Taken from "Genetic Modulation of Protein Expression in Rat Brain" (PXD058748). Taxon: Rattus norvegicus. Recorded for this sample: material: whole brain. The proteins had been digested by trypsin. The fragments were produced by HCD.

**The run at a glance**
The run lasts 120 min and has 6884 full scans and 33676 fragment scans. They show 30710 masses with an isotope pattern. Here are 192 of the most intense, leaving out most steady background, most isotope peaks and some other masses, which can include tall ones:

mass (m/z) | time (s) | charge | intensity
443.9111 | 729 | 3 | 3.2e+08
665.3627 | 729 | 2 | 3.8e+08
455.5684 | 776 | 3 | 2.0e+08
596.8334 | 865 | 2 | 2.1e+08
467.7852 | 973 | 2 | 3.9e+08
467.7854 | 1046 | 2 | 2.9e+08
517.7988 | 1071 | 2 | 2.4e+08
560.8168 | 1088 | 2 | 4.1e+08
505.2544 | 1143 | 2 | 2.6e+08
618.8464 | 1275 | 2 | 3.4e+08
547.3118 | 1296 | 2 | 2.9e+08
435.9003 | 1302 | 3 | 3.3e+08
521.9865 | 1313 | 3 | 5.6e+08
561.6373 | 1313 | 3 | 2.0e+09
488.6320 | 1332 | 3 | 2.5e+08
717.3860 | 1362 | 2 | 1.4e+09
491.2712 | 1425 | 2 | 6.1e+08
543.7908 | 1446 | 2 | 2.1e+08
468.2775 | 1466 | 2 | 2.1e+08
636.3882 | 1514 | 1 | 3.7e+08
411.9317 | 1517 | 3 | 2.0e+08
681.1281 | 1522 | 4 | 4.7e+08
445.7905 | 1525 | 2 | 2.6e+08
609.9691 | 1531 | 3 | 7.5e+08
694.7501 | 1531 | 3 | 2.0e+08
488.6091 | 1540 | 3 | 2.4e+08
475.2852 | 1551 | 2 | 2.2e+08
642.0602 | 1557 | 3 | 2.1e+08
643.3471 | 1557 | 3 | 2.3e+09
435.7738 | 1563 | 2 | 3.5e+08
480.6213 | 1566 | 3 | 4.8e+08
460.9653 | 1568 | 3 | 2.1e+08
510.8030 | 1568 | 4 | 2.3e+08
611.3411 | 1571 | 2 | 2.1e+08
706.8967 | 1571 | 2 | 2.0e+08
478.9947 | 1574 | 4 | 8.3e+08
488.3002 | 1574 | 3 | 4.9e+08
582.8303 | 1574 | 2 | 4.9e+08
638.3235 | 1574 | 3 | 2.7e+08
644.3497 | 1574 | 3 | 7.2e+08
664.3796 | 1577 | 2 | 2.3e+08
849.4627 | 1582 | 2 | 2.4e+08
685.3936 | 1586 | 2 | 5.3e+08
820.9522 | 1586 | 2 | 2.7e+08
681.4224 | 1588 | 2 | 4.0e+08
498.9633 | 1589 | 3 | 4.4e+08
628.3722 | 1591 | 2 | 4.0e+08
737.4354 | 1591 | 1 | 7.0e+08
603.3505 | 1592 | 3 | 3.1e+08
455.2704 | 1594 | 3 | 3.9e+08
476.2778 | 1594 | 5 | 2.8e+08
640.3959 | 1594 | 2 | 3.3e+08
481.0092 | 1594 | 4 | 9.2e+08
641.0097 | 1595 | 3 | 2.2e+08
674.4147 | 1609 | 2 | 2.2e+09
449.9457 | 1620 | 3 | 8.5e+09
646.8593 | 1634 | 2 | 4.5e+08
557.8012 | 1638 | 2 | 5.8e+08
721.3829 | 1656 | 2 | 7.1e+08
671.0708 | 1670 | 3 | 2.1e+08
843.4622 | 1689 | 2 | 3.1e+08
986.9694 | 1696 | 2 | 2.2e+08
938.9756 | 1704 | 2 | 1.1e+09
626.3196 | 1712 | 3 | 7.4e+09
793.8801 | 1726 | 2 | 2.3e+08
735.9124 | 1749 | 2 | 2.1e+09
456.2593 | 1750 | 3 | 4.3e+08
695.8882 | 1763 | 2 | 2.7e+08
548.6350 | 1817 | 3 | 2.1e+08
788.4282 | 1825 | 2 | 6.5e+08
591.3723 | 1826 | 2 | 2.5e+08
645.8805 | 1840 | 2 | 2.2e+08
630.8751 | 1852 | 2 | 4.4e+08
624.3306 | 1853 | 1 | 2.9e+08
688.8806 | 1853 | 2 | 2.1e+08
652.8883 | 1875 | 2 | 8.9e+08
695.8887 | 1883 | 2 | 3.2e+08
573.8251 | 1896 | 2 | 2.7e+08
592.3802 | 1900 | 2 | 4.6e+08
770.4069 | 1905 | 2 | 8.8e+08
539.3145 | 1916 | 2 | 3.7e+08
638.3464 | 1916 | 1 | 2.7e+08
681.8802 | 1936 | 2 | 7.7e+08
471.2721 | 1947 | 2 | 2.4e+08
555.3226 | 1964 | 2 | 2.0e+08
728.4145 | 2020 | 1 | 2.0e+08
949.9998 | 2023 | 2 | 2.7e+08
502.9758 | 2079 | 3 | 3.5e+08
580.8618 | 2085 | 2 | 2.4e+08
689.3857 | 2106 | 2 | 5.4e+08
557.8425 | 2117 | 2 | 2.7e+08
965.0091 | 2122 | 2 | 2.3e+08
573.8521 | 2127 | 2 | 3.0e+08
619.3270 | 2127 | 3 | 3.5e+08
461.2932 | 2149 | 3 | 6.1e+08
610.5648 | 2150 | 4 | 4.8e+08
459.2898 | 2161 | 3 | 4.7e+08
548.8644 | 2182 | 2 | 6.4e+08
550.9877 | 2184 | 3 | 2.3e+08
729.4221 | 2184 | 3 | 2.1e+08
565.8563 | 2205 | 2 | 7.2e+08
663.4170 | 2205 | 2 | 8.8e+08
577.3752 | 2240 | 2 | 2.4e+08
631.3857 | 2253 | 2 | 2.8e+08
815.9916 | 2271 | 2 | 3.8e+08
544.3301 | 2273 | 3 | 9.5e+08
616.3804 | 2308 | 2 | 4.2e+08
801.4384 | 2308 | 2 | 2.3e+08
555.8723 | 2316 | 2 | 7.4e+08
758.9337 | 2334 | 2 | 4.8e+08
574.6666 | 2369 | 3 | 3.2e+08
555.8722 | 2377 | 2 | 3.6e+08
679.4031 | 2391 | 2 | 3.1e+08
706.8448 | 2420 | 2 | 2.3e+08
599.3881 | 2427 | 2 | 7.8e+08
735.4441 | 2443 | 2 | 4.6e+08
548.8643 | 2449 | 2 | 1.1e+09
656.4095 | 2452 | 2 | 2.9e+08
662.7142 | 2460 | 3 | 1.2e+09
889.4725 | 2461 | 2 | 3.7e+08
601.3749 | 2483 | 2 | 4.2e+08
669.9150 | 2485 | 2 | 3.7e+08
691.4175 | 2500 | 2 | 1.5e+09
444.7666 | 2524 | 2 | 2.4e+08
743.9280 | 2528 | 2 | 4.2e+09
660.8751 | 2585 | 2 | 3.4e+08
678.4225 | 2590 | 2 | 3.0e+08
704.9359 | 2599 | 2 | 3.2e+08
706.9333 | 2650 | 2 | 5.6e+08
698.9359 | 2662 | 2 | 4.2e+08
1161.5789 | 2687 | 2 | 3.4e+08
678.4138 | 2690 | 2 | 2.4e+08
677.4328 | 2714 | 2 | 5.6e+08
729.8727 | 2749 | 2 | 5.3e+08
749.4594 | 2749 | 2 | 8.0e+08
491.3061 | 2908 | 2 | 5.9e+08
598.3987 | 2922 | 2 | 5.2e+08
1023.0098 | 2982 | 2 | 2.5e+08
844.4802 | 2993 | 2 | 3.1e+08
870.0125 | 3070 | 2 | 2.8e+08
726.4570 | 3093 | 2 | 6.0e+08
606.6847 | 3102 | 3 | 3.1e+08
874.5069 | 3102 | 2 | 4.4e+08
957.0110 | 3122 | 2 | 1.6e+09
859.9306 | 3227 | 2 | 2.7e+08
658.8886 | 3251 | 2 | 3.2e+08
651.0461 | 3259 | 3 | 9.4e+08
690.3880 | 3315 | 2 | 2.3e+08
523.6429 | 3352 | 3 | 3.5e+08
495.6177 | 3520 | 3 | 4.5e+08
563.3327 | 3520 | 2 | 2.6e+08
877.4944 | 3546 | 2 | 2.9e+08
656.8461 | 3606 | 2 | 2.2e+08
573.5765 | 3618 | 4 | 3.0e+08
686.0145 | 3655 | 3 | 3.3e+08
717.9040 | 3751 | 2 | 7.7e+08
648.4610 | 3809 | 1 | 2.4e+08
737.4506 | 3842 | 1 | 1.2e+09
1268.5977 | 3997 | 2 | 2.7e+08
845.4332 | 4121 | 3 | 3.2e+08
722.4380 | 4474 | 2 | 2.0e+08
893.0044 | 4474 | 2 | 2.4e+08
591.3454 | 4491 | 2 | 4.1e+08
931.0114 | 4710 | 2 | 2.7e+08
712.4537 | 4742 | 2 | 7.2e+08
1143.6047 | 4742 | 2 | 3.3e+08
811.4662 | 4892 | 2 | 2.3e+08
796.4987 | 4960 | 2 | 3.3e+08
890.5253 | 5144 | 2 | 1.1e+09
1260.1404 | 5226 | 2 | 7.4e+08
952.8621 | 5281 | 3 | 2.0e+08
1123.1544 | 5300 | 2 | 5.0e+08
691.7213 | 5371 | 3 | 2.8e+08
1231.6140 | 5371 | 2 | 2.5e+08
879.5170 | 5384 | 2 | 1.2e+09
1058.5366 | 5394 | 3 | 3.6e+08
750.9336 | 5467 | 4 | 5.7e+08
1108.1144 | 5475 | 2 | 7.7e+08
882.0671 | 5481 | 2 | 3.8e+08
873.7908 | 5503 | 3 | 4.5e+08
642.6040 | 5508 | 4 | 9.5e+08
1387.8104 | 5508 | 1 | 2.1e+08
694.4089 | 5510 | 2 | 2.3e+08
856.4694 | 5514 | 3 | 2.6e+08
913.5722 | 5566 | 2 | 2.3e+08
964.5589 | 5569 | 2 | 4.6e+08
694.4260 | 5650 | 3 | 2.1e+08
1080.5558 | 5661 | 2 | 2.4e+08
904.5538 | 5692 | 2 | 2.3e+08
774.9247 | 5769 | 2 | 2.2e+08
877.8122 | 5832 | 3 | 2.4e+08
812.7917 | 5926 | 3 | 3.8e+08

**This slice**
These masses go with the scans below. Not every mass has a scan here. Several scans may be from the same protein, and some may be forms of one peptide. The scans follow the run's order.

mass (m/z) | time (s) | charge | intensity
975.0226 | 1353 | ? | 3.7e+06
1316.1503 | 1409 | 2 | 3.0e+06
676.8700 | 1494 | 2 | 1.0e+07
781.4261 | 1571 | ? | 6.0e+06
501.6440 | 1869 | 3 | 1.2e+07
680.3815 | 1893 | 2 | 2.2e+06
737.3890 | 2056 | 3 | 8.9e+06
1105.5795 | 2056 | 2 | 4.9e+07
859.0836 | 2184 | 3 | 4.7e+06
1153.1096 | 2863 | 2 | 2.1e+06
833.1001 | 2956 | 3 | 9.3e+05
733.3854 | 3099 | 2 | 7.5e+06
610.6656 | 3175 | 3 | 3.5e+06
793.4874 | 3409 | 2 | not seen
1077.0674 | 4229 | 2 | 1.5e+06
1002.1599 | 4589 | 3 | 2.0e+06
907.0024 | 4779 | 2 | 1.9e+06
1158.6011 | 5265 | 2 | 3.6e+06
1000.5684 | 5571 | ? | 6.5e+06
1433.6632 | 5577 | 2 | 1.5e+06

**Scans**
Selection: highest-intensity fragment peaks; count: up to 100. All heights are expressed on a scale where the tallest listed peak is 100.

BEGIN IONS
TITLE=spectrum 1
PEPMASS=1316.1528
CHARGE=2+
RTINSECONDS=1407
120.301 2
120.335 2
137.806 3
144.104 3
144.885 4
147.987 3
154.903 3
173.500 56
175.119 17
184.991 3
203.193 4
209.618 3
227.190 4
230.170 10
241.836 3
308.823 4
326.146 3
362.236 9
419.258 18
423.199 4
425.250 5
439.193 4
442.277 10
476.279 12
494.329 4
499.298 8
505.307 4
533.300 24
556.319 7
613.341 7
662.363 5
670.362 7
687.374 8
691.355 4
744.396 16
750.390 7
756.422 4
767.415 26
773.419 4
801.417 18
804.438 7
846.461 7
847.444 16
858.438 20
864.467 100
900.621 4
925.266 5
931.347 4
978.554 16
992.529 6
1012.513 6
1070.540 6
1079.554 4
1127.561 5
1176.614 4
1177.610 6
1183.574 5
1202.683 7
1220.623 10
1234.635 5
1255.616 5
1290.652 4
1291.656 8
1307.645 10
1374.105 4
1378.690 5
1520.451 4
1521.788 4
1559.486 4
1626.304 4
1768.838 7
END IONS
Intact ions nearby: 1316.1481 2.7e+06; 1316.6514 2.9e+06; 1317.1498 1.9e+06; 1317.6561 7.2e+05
Sequences that fit:
  [TMTpro]-GGGGPGGGGPGGGGASGGPSQPPGGGGPGIR [0.99]
Peak identities: 175.119 y1, 326.146 internal PGGGG, 362.236 b1, 419.258 b2, 423.199 internal PGGGGP, 425.250 y4-NH3, 442.277 y4, 476.279 b3, 499.298 y5, 505.307 a4, 533.300 b4, 556.319 y6, 613.341 y7, 670.362 y8, 687.374 b6, 744.396 b7, 750.390 y9-NH3, 767.415 y9, 773.419 a8, 801.417 b8, 847.444 y10-NH3, 858.438 b9, 864.467 y10, 992.529 y11, 1012.513 b11, 1079.554 y12, 1176.614 y13, 1177.610 y13 iso1, 1183.574 b14, 1290.652 y15, 1307.645 precursor-NH3(2+)

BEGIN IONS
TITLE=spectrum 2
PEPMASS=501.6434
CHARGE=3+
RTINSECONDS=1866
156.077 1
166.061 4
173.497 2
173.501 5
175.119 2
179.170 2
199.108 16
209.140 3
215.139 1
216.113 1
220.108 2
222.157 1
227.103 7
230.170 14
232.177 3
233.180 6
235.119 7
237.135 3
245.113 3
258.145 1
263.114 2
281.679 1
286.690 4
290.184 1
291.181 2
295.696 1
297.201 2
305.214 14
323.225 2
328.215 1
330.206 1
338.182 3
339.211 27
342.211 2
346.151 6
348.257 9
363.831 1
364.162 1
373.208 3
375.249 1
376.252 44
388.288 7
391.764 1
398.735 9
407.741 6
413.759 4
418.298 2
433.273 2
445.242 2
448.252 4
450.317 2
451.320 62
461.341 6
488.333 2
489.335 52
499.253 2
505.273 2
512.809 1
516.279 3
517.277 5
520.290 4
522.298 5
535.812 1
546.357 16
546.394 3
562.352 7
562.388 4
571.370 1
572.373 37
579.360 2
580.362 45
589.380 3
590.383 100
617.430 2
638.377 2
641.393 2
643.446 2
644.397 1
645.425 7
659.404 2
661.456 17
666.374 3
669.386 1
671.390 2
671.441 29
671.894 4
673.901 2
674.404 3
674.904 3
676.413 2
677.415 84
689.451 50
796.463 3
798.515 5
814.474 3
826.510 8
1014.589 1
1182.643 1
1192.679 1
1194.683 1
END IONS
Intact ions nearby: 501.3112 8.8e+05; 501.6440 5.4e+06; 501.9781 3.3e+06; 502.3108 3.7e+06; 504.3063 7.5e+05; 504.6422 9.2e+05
Sequences that fit:
  [TMTpro]-AITVHPEK[TMTpro] [0.99]
Peak identities: 199.108 internal PE-CO, 209.140 internal VH-CO, 215.139 internal IT, 227.103 internal PE, 235.119 internal HP, 237.135 internal VH, 281.679 y2-H2O(2+), 305.214 intact tag, 330.206 y3-H2O(2+), 338.182 internal TVH, 339.211 y3(2+), 346.151 internal HPE-H2O, 348.257 a1, 364.162 internal HPE, 376.252 b1, 398.735 y4-H2O(2+), 407.741 y4(2+), 413.759 b5(2+), 451.320 y1, 461.341 a2, 489.335 b2, 562.352 y2-H2O, 562.388 a3, 572.373 b3-H2O, 580.362 y2, 590.383 b3, 659.404 y3-H2O, 661.456 a4, 671.441 b4-H2O, 677.415 y3, 689.451 b4, 796.463 y4-H2O, 798.515 a5, 814.474 y4, 826.510 b5, 1014.589 y6

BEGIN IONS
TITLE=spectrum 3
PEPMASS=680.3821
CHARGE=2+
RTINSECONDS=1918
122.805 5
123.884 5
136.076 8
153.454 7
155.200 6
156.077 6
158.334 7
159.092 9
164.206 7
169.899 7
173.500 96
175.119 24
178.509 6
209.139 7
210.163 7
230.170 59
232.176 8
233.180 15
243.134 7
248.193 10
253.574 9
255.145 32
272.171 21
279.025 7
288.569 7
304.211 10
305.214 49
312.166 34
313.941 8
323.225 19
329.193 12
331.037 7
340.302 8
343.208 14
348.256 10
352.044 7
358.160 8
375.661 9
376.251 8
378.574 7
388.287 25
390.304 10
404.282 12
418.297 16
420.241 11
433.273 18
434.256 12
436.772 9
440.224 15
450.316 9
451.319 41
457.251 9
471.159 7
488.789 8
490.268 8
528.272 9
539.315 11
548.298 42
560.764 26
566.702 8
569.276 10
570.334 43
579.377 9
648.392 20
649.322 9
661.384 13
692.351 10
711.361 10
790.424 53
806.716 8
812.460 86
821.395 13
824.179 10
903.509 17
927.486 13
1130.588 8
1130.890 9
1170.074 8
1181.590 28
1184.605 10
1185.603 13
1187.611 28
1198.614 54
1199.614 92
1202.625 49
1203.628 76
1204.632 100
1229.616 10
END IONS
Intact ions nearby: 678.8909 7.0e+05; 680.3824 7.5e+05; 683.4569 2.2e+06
Sequences that fit:
  [TMTpro]-QDLEIQGPR [0.99]
Peak identities: 175.119 y1, 255.145 y2-NH3, 272.171 y2, 305.214 intact tag, 312.166 y3-NH3, 329.193 y3, 358.160 internal DLE, 433.273 b1, 440.224 y4-NH3, 457.251 y4, 548.298 b2, 570.334 y5, 661.384 b3, 790.424 b4, 812.460 y7, 903.509 b5, 927.486 y8

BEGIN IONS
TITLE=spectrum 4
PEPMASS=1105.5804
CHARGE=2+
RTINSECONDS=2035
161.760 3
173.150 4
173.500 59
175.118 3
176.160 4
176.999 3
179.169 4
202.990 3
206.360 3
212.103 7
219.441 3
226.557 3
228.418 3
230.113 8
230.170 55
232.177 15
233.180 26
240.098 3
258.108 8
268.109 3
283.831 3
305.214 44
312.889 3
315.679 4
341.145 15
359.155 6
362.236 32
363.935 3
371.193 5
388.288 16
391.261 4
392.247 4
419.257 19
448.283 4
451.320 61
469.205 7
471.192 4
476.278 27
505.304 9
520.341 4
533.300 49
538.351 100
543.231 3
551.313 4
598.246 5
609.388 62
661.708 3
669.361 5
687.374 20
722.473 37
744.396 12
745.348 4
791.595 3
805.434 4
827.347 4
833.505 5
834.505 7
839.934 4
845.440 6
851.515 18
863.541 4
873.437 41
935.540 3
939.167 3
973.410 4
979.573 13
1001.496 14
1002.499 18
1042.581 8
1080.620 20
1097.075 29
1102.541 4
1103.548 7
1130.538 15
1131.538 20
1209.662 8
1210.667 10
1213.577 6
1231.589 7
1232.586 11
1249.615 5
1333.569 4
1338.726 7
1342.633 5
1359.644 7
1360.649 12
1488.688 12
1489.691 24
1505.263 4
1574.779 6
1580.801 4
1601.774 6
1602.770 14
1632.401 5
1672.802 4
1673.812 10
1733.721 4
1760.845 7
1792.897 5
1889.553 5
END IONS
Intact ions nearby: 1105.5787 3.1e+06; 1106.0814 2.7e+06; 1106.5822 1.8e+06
Sequences that fit:
  [TMTpro]-GGGGPGGEQETQELASK[TMTpro] [0.99]
Peak identities: 212.103 internal GGP, 230.113 internal TQ, 240.098 internal EQ-H2O, 258.108 internal EQ, 305.214 intact tag, 341.145 internal PGGE, 359.155 internal QET, 362.236 b1, 371.193 internal QEL, 391.261 a2, 419.257 b2, 448.283 a3, 451.320 y1, 469.205 internal PGGEQ, 476.278 b3, 505.304 a4, 520.341 y2-H2O, 533.300 b4, 538.351 y2, 598.246 internal PGGEQE, 609.388 y3, 669.361 y9(2+), 687.374 b6, 722.473 y4, 744.396 b7, 833.505 y5-H2O, 845.440 a8, 851.515 y5, 873.437 b8, 979.573 y6, 1001.496 b9, 1080.620 y7, 1097.075 precursor-NH3(2+), 1102.541 a10, 1130.538 b10, 1131.538 b10 iso1, 1209.662 y8, 1210.667 y8 iso1, 1213.577 b11-H2O, 1231.589 b11, 1359.644 b12, 1488.688 b13, 1580.801 y12, 1601.774 b14, 1672.802 b15

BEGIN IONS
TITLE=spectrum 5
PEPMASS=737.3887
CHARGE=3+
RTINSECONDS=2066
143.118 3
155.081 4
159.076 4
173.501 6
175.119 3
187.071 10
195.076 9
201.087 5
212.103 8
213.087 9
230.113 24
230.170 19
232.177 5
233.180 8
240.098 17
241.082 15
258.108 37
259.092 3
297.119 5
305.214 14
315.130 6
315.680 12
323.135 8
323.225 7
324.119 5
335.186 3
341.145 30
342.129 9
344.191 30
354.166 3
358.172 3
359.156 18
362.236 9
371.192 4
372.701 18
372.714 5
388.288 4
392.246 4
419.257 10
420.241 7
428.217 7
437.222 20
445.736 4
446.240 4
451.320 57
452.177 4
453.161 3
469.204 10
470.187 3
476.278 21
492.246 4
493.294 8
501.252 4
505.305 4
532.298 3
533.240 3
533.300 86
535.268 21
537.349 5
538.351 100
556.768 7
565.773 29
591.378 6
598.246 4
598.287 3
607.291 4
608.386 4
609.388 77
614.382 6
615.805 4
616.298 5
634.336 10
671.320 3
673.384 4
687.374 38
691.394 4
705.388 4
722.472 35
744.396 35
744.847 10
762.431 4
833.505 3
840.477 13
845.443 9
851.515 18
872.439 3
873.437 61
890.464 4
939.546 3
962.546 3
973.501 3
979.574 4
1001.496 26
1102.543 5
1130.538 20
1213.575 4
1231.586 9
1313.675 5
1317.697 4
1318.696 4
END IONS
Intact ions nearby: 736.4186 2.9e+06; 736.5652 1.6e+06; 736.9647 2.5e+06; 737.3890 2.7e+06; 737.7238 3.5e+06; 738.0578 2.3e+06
Same neutral mass as scan 4, at another charge. Recurring here: that scan's b10, b11, y1, y2, y3, y4, y5 and y6.
Sequences that fit:
  [TMTpro]-GGGGPGGEQETQELASK[TMTpro] [0.99]
Peak identities: 155.081 internal GP, 159.076 internal AS, 187.071 internal GE, 212.103 internal GGP, 230.113 internal TQ, 240.098 internal EQ-H2O, 258.108 internal EQ, 297.119 internal GEQ-H2O, 305.214 intact tag, 315.130 internal GEQ, 341.145 internal PGGE, 359.156 internal QET, 362.236 b1, 371.192 internal QEL, 419.257 b2, 451.320 y1, 469.204 internal PGGEQ, 476.278 b3, 505.305 a4, 532.298 y7-NH3(2+), 533.300 b4, 538.351 y2, 591.378 y3-H2O, 598.246 internal PGGEQE, 609.388 y3, 687.374 b6, 722.472 y4, 744.396 b7, 833.505 y5-H2O, 845.443 a8, 851.515 y5, 873.437 b8, 962.546 y6-NH3, 973.501 a9, 979.574 y6, 1001.496 b9, 1102.543 a10, 1130.538 b10, 1213.575 b11-H2O, 1231.586 b11

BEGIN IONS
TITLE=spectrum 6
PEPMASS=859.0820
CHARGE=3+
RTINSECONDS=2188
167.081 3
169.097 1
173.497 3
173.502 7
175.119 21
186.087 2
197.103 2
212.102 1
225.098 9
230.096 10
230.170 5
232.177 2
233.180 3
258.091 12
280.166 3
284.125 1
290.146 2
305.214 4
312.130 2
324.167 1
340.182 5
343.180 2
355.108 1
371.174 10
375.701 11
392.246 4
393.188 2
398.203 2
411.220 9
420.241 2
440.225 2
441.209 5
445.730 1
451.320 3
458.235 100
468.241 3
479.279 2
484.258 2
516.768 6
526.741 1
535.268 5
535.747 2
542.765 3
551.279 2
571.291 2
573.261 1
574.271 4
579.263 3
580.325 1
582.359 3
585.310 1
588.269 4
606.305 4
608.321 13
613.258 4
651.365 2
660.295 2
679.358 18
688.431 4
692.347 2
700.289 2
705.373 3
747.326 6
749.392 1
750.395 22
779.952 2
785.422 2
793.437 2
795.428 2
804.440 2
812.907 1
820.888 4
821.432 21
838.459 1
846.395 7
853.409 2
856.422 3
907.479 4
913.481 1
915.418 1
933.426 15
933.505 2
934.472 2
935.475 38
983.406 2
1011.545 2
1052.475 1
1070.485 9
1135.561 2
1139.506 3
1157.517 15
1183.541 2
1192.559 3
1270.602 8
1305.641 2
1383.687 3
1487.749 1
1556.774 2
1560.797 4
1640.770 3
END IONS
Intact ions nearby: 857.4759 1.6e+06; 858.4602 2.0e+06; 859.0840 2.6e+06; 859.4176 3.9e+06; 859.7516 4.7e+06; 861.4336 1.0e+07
Sequences that fit:
  [TMTpro]-SSEAAANPC[Carbamidomethyl]LISHSVSSDPADR [0.99]
Peak identities: 169.097 internal PA, 175.119 y1, 186.087 internal AN, 197.103 internal SH-CO, 212.102 internal NP, 225.098 internal SH, 230.096 internal PC[Carbamidomethyl]-CO, 258.091 internal PC[Carbamidomethyl], 284.125 internal DPA, 290.146 y2, 305.214 intact tag, 312.130 internal SHS, 324.167 internal HSV, 371.174 internal PC[Carbamidomethyl]L, 392.246 b1, 440.225 y4-H2O, 441.209 y4-NH3, 458.235 y4, 479.279 b2, 484.258 internal PC[Carbamidomethyl]LI, 526.741 y10-H2O(2+), 535.747 y10(2+), 571.291 internal PC[Carbamidomethyl]LIS, 573.261 y5, 579.263 y11(2+), 580.325 a3, 608.321 b3, 651.365 a4, 660.295 y6, 679.358 b4, 692.347 y13(2+), 747.326 y7, 750.395 b5, 793.437 a6, 812.907 b13-H2O(2+), 820.888 y15(2+), 821.432 b6, 846.395 y8, 853.409 precursor-NH3(3+), 856.422 b14-H2O(2+), 907.479 a7, 915.418 y9-H2O, 933.426 y9, 935.475 b7, 1052.475 y10-H2O, 1070.485 y10, 1139.506 y11-H2O, 1157.517 y11, 1192.559 b9, 1270.602 y12, 1305.641 b10, 1383.687 y13, 1487.749 b12-H2O, 1640.770 y15

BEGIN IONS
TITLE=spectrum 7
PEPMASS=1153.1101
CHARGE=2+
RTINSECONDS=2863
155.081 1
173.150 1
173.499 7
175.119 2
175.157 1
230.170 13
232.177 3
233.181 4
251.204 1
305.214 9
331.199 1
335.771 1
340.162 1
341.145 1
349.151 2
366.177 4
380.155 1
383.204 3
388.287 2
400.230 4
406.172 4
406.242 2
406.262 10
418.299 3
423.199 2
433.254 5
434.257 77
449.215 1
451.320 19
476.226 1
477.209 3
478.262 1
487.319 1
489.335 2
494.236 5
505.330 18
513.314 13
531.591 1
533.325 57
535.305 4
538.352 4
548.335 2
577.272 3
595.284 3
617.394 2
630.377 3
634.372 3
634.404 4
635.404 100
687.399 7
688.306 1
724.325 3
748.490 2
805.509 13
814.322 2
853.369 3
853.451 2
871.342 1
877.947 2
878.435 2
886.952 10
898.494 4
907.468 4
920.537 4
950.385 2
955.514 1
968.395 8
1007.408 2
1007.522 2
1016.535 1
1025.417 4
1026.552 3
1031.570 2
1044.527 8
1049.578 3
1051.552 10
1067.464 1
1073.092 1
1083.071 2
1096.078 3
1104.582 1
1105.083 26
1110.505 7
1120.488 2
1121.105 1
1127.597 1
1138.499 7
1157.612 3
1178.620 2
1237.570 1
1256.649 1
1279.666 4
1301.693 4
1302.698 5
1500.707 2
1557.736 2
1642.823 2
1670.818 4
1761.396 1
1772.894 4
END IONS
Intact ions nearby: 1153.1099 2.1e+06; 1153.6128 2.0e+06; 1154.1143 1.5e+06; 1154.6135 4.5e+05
Sequences that fit:
  [TMTpro]-EVPGPNGATEEDGIPSK[TMTpro] [0.99]
Peak identities: 155.081 internal PG, 305.214 intact tag, 340.162 internal PNGA, 366.177 internal PGPN, 406.262 a1, 423.199 internal PGPNG, 434.257 b1, 451.320 y1, 494.236 internal PGPNGA, 505.330 a2, 533.325 b2, 538.352 y2, 617.394 y3-H2O, 630.377 b3, 635.404 y3, 687.399 b4, 748.490 y4, 805.509 y5, 877.947 y15-H2O(2+), 878.435 y15-NH3(2+), 886.952 y15(2+), 898.494 b6, 920.537 y6, 955.514 b7, 1026.552 b8, 1031.570 y7-H2O, 1049.578 y7, 1127.597 b9, 1178.620 y8, 1256.649 b10, 1279.666 y9, 1500.707 b12, 1557.736 b13, 1642.823 a14, 1670.818 b14, 1772.894 y15

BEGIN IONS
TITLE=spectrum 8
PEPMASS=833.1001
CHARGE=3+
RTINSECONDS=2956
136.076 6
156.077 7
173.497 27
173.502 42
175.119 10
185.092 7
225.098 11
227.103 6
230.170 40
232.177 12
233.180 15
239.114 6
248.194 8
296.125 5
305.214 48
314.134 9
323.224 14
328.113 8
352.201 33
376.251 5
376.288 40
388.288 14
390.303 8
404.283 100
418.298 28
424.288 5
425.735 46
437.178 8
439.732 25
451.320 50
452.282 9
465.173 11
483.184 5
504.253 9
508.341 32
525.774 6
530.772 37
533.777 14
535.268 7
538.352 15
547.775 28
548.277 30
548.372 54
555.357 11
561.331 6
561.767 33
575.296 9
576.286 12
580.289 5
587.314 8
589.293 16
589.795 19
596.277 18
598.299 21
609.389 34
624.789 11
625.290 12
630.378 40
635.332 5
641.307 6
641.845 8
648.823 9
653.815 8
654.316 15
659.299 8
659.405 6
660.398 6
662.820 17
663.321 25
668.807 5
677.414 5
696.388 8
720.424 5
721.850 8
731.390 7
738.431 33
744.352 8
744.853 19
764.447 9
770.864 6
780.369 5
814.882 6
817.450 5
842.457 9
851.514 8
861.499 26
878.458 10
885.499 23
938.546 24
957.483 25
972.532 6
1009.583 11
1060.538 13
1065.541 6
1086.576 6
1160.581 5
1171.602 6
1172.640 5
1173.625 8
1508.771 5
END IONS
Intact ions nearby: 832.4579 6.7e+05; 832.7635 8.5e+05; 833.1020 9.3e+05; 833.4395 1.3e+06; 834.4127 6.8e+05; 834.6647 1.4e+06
Sequences that fit:
  [TMTpro]-IHFDQDLHTNSPSYSK[TMTpro] [0.90]
Peak identities: 136.076 Imm-Y, 305.214 intact tag, 390.303 a1, 418.298 b1, 451.320 y1, 530.772 b6(2+), 538.352 y2, 555.357 b2, 587.314 b7(2+), 817.450 b4, 885.499 y5, 972.532 y6, 1060.538 b6, 1086.576 y7, 1173.625 b7

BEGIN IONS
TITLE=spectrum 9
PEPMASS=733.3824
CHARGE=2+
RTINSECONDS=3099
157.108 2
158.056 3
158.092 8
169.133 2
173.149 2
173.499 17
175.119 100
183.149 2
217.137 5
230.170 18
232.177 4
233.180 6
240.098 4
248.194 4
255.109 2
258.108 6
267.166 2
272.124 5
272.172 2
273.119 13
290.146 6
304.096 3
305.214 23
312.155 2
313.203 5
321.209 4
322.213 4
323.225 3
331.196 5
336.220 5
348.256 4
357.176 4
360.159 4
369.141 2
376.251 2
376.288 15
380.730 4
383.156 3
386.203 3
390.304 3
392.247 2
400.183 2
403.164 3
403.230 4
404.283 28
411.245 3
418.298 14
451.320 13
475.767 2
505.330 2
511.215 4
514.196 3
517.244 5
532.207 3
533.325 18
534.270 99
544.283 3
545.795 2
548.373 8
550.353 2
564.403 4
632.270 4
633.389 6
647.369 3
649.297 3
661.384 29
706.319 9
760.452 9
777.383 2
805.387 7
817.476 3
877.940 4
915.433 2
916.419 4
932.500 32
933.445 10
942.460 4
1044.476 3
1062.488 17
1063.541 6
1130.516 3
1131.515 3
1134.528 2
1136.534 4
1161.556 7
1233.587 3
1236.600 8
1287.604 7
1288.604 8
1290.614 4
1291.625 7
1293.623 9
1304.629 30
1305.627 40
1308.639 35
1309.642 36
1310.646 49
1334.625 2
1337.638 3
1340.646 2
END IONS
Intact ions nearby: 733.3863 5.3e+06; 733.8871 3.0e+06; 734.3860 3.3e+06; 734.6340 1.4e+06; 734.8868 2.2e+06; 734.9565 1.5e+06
Sequences that fit:
  [TMTpro]-VEQVGDMIDR [0.99]
Peak identities: 157.108 y1-H2O, 158.092 y1-NH3, 175.119 y1, 240.098 internal EQ-H2O, 258.108 internal EQ, 272.124 internal VGD, 273.119 y2-NH3, 290.146 y2, 304.096 internal GDM, 305.214 intact tag, 357.176 internal EQV, 360.159 internal DMI, 376.288 a1, 386.203 y3-NH3, 400.183 internal QVGD, 403.164 internal VGDM, 403.230 y3, 404.283 b1, 505.330 a2, 517.244 y4-NH3, 533.325 b2, 534.270 y4, 632.270 y5-NH3, 633.389 a3, 649.297 y5, 661.384 b3, 706.319 y6, 760.452 b4, 805.387 y7, 817.476 b5, 915.433 y8-H2O, 916.419 y8-NH3, 932.500 b6, 933.445 y8, 1044.476 y9-H2O, 1062.488 y9, 1063.541 b7

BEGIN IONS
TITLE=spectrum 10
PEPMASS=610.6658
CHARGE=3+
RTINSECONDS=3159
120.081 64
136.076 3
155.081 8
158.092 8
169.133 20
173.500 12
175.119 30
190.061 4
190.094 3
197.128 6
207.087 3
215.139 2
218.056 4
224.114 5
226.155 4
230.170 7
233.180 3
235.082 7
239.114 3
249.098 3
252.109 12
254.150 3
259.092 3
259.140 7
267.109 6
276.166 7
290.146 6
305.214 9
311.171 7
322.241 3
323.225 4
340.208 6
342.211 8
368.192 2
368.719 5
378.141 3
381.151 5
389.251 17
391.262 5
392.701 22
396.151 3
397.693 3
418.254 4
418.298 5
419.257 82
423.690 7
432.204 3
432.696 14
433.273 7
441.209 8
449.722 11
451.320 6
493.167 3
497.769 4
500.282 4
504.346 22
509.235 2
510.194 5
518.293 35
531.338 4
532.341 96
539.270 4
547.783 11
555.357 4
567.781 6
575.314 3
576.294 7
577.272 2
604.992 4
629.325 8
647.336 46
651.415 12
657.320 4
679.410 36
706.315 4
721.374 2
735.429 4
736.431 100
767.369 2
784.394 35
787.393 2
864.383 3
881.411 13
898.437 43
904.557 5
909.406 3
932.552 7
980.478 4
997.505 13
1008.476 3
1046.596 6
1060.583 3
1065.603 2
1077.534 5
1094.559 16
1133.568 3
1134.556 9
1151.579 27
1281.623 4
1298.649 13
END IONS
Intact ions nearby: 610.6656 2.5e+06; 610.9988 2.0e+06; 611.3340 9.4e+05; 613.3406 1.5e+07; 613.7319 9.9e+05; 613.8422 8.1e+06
Sequences that fit:
  [TMTpro]-NLFGPVNHEELTR [0.99]
Peak identities: 120.081 Imm-F, 155.081 internal GP, 158.092 y1-NH3, 169.133 internal PV-CO, 175.119 y1, 197.128 internal PV, 215.139 internal LT, 224.114 internal NH-CO, 239.114 internal HE-CO, 249.098 internal HE-H2O, 252.109 internal NH, 254.150 internal GPV, 259.092 internal EE, 259.140 y2-NH3, 267.109 internal HE, 276.166 y2, 305.214 intact tag, 311.171 internal PVN, 368.192 internal GPVN, 378.141 internal HEE-H2O, 381.151 internal NHE, 389.251 y3, 391.262 a1, 392.701 y6(2+), 396.151 internal HEE, 419.257 b1, 441.209 y7-NH3(2+), 449.722 y7(2+), 500.282 y4-H2O, 504.346 a2, 509.235 internal HEEL, 510.194 internal NHEE, 518.293 y4, 532.341 b2, 539.270 y9-NH3(2+), 547.783 y9(2+), 567.781 y10-NH3(2+), 576.294 y10(2+), 577.272 internal PVNHE, 604.992 precursor-NH3(3+), 629.325 y5-H2O, 647.336 y5, 651.415 a3, 679.410 b3, 706.315 internal PVNHEE, 721.374 b10(2+), 736.431 b4, 767.369 y6-NH3, 784.394 y6, 881.411 y7-NH3, 898.437 y7, 904.557 a6, 932.552 b6, 980.478 y8-NH3, 997.505 y8, 1046.596 b7, 1077.534 y9-NH3, 1094.559 y9, 1133.568 y10-H2O, 1134.556 y10-NH3, 1151.579 y10, 1281.623 y11-NH3, 1298.649 y11

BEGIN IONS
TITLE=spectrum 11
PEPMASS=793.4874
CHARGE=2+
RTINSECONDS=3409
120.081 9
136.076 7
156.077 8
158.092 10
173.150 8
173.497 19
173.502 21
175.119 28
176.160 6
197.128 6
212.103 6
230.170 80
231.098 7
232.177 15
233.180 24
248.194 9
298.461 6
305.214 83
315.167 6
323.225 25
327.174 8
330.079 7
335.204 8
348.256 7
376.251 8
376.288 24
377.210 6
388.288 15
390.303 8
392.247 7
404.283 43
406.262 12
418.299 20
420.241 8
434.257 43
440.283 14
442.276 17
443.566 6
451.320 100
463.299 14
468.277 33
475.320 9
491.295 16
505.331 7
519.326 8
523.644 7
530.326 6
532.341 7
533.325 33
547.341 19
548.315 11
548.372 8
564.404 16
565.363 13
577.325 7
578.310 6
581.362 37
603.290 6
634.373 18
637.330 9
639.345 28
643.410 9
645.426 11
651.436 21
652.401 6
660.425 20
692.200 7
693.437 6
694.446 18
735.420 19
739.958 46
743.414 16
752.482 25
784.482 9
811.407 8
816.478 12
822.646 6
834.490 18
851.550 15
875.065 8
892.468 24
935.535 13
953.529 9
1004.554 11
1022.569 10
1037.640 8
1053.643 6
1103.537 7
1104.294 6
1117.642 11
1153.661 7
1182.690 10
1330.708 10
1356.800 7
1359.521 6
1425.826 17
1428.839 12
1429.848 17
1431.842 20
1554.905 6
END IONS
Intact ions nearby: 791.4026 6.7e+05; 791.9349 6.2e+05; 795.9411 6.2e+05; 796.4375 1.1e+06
Sequences that fit:
  [TMTpro]-VETTVTSLK[TMTpro] [0.99]
Peak identities: 305.214 intact tag, 376.288 a1, 404.283 b1, 451.320 y1, 505.331 a2, 533.325 b2, 564.404 y2, 634.373 b3, 651.436 y3, 735.420 b4, 752.482 y4, 784.482 precursor-H2O(2+), 816.478 b5-H2O, 834.490 b5, 851.550 y5, 935.535 b6, 1004.554 b7-H2O, 1022.569 b7, 1053.643 y7, 1117.642 b8-H2O, 1182.690 y8

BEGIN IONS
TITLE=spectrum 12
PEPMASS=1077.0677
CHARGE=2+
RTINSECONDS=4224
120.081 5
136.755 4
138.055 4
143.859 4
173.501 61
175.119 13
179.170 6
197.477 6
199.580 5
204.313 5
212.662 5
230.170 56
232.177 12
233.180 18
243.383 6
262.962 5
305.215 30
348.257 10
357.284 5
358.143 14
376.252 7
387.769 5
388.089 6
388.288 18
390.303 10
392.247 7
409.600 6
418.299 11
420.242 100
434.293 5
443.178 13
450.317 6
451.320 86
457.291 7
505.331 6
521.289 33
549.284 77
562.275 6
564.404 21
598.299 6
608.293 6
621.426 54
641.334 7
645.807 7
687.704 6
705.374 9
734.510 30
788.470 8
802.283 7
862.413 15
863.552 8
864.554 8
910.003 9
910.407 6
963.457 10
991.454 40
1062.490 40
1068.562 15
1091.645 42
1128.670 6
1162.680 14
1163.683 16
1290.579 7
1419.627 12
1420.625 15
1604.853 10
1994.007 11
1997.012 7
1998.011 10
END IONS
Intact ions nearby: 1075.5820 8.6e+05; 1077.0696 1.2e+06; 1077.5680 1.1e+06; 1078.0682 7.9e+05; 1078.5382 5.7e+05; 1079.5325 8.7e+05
Sequences that fit:
  [TMTpro]-DEPSEEAPMELGLK[TMTpro] [0.99]
Peak identities: 305.215 intact tag, 358.143 internal PME, 392.247 a1, 420.242 b1, 434.293 y1-NH3, 443.178 internal EPSE, 451.320 y1, 521.289 a2, 549.284 b2, 564.404 y2, 621.426 y3, 641.334 internal PMELGL, 734.510 y4, 862.413 b5, 863.552 y5, 864.554 y5 iso1, 963.457 a6, 991.454 b6, 1062.490 b7, 1068.562 precursor-NH3(2+), 1091.645 y7, 1162.680 y8, 1163.683 y8 iso1, 1290.579 b9, 1419.627 b10, 1420.625 b10 iso1, 1604.853 y12

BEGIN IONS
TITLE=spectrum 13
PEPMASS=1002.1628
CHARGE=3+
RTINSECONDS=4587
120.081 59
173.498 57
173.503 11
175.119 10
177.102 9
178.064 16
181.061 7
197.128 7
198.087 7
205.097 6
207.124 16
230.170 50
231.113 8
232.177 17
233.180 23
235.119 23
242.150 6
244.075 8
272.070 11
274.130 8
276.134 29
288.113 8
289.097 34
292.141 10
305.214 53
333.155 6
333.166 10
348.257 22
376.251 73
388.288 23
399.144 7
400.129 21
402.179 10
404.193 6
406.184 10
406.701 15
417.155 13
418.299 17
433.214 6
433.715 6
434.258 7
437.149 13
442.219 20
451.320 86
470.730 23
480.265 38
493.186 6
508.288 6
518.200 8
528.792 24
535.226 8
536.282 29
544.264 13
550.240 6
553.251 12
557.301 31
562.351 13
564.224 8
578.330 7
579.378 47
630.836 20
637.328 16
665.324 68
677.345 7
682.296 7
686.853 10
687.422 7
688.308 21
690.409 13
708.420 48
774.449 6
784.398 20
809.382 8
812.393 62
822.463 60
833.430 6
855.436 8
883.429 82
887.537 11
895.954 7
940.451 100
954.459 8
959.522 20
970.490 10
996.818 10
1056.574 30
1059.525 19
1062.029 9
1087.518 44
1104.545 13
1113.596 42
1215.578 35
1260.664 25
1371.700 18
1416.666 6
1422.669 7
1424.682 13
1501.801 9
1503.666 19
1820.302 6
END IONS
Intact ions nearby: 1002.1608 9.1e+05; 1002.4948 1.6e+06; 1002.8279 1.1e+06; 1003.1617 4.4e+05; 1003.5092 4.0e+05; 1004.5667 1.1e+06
Sequences that fit:
  [TMTpro]-AC[Carbamidomethyl]EFAGFQC[Carbamidomethyl]QIQFGPHNEQK[TMTpro] [0.99]
Peak identities: 120.081 Imm-F, 177.102 internal GF-CO, 205.097 internal GF, 207.124 internal PH-CO, 235.119 internal PH, 242.150 internal QI, 276.134 internal FQ, 289.097 internal QC[Carbamidomethyl], 292.141 internal GPH, 305.214 intact tag, 333.155 internal GFQ, 348.257 a1, 376.251 b1, 402.179 internal C[Carbamidomethyl]QI, 404.193 internal AGFQ, 406.184 internal GPHN, 417.155 internal QC[Carbamidomethyl]Q, 437.149 internal C[Carbamidomethyl]EF, 451.320 y1, 480.265 y5(2+), 493.186 internal GFQC[Carbamidomethyl], 508.288 a2, 528.792 y6(2+), 536.282 b2, 557.301 y7(2+), 562.351 y2-NH3, 564.224 internal FQC[Carbamidomethyl]Q, 579.378 y2, 630.836 y8(2+), 637.328 a3, 665.324 b3, 690.409 y3-H2O, 708.420 y3, 784.398 a4, 812.393 b4, 822.463 y4, 855.436 a5, 883.429 b5, 940.451 b6, 959.522 y5, 1056.574 y6, 1059.525 a7, 1087.518 b7, 1113.596 y7, 1215.578 b8, 1260.664 y8, 1371.700 y9-NH3, 1501.801 y10, 1503.666 b10

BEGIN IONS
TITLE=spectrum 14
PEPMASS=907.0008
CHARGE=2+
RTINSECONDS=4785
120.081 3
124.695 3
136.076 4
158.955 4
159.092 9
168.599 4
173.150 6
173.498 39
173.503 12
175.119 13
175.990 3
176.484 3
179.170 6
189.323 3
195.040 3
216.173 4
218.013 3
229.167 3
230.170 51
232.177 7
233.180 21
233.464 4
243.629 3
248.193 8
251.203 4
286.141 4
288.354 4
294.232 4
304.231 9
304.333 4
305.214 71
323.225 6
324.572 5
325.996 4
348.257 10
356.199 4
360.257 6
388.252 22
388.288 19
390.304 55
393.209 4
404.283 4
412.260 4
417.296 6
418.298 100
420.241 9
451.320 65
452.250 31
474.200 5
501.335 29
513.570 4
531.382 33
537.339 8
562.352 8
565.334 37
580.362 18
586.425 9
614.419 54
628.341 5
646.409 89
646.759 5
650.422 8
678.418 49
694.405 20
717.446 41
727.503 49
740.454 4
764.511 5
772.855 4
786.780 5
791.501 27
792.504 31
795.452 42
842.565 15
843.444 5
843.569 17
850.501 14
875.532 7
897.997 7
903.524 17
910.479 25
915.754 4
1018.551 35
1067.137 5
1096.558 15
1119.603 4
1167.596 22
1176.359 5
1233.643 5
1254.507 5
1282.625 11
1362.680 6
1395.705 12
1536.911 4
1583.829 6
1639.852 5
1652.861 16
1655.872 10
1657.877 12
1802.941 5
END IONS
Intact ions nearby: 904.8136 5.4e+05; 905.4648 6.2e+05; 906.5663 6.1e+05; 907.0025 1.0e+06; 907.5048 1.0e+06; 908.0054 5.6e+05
Sequences that fit:
  [TMTpro]-ILDAWDTNEK[TMTpro] [0.99]
Peak identities: 159.092 Imm-W, 305.214 intact tag, 390.304 a1, 418.298 b1, 451.320 y1, 474.200 internal AWDT, 531.382 b2, 562.352 y2-H2O, 580.362 y2, 646.409 b3, 694.405 y3, 717.446 b4, 795.452 y4, 875.532 a5, 897.997 precursor-H2O(2+), 903.524 b5, 910.479 y5, 1018.551 b6, 1096.558 y6, 1119.603 b7, 1167.596 y7, 1233.643 b8, 1282.625 y8, 1362.680 b9, 1395.705 y9

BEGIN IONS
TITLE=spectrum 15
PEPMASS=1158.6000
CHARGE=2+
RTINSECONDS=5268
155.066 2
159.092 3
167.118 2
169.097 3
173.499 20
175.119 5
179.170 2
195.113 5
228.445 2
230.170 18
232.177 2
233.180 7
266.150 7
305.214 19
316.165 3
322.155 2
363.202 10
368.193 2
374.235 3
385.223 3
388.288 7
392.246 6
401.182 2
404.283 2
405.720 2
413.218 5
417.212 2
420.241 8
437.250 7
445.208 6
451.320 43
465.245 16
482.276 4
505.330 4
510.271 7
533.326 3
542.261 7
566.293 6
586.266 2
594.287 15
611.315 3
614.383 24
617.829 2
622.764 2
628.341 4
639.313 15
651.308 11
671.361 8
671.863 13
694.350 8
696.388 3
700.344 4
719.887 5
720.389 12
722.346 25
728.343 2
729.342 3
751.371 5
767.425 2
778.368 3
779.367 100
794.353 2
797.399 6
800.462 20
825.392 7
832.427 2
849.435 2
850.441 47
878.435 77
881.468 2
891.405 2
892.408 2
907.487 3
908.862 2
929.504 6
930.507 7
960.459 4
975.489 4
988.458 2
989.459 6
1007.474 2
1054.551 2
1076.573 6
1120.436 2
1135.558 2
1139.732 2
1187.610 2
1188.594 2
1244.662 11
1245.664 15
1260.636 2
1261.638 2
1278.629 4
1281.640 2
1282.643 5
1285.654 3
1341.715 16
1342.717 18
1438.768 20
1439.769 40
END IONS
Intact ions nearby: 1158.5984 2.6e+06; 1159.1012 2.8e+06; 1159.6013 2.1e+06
Sequences that fit:
  [TMTpro]-C[Carbamidomethyl]EGAGVPPPAFEWYK[TMTpro] [0.99]
Peak identities: 159.092 Imm-W, 167.118 internal PP-CO, 169.097 internal PA, 195.113 internal PP, 266.150 internal PPA, 305.214 intact tag, 316.165 internal PAF, 363.202 internal PPPA, 413.218 internal PPAF, 437.250 a1, 445.208 internal PAFE, 451.320 y1, 465.245 b1, 510.271 internal PPPAF, 542.261 internal PPAFE, 566.293 a2, 594.287 b2, 614.383 y2, 639.313 internal PPPAFE, 651.308 b3, 671.361 y8(2+), 671.863 y8(2+) iso1, 694.350 a4, 719.887 y9(2+), 722.346 b4, 728.343 internal PPAFEW, 751.371 a5, 779.367 b5, 794.353 internal PAFEWY, 800.462 y3, 850.441 a6, 878.435 b6, 929.504 y4, 930.507 y4 iso1, 975.489 b7, 1076.573 y5, 1244.662 y7, 1245.664 y7 iso1, 1341.715 y8, 1342.717 y8 iso1, 1438.768 y9

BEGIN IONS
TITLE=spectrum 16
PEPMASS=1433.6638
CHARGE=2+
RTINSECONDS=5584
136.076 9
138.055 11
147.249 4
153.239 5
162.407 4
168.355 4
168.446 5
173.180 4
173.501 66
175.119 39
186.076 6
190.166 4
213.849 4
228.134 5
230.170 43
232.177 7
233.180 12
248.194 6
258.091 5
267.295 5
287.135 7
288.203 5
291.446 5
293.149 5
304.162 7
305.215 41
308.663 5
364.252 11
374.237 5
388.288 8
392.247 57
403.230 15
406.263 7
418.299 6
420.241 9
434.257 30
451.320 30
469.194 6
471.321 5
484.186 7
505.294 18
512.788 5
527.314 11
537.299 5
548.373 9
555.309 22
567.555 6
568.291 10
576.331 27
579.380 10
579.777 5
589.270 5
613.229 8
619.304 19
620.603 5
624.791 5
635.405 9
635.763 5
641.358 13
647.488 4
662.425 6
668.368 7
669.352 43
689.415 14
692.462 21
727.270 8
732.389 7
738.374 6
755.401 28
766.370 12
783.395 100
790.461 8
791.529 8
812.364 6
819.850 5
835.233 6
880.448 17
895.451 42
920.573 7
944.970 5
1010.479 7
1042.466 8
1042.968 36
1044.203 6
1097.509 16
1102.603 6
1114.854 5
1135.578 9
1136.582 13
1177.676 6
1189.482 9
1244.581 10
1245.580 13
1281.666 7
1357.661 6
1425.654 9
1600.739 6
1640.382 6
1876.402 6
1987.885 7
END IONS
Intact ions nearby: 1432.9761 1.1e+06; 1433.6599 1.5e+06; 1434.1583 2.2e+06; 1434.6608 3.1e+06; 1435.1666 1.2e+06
Sequences that fit:
  [TMTpro]-SYNNPPC[Carbamidomethyl]EENLFSDYISEVER [0.99]
Peak identities: 136.076 Imm-Y, 175.119 y1, 287.135 y2-NH3, 304.162 y2, 305.215 intact tag, 364.252 a1, 392.247 b1, 403.230 y3, 484.186 internal PPC[Carbamidomethyl]E, 527.314 a2, 537.299 b2-H2O, 555.309 b2, 613.229 internal PPC[Carbamidomethyl]EE, 619.304 y5, 641.358 a3, 669.352 b3, 727.270 internal PPC[Carbamidomethyl]EEN, 732.389 y6, 755.401 a4, 766.370 b4-NH3, 783.395 b4, 880.448 b5, 895.451 y7, 1010.479 y8, 1042.466 y17(2+), 1097.509 y9, 1244.581 y10, 1245.580 y10 iso1, 1357.661 y11, 1600.739 y13
Apparently also in the isolation window: [TMTpro]-EAALTSEEVGADLEQVEVLQK[TMTpro]/2 at m/z 1433.78, with 451.320 y1, 505.294 b2, 576.331 b3, 579.380 y2, 689.415 b4, 692.462 y3, 790.461 b5, 791.529 y4, 920.573 y5, 1135.578 b8

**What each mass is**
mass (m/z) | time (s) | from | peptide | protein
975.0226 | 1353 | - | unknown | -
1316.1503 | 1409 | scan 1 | [TMTpro]-GGGGPGGGGPGGGGASGGPSQPPGGGGPGIR | Khsrp
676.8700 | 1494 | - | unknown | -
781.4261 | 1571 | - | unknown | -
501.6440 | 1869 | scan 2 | [TMTpro]-AITVHPEK[TMTpro] | Lrp1
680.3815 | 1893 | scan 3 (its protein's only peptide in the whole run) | [TMTpro]-QDLEIQGPR | Trappc8 (rests on one peptide)
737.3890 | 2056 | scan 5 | [TMTpro]-GGGGPGGEQETQELASK[TMTpro] | Purb
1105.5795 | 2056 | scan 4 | [TMTpro]-GGGGPGGEQETQELASK[TMTpro] | Purb
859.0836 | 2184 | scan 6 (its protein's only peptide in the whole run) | [TMTpro]-SSEAAANPC[Carbamidomethyl]LISHSVSSDPADR | Tbc1d24 (rests on one peptide)
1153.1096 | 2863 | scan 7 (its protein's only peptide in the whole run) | [TMTpro]-EVPGPNGATEEDGIPSK[TMTpro] | Pcyt1a (rests on one peptide)
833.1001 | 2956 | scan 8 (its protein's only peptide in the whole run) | [TMTpro]-IHFDQDLHTNSPSYSK[TMTpro] | Pisd (rests on one peptide)
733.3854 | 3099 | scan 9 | [TMTpro]-VEQVGDMIDR | Exoc7
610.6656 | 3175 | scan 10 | [TMTpro]-NLFGPVNHEELTR | Cdkn1b
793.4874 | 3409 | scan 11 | [TMTpro]-VETTVTSLK[TMTpro] | Tpd52l1
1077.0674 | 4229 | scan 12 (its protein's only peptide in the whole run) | [TMTpro]-DEPSEEAPMELGLK[TMTpro] | Apbb1 (rests on one peptide)
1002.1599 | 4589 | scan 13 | [TMTpro]-AC[Carbamidomethyl]EFAGFQC[Carbamidomethyl]QIQFGPHNEQK[TMTpro] | Tln1
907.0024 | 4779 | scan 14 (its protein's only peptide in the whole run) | [TMTpro]-ILDAWDTNEK[TMTpro] | Ppp6r3 (rests on one peptide)
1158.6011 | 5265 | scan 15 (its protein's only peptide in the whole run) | [TMTpro]-C[Carbamidomethyl]EGAGVPPPAFEWYK[TMTpro] | Negr1 (rests on one peptide)
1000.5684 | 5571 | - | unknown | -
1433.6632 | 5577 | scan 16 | [TMTpro]-SYNNPPC[Carbamidomethyl]EENLFSDYISEVER | Grin2b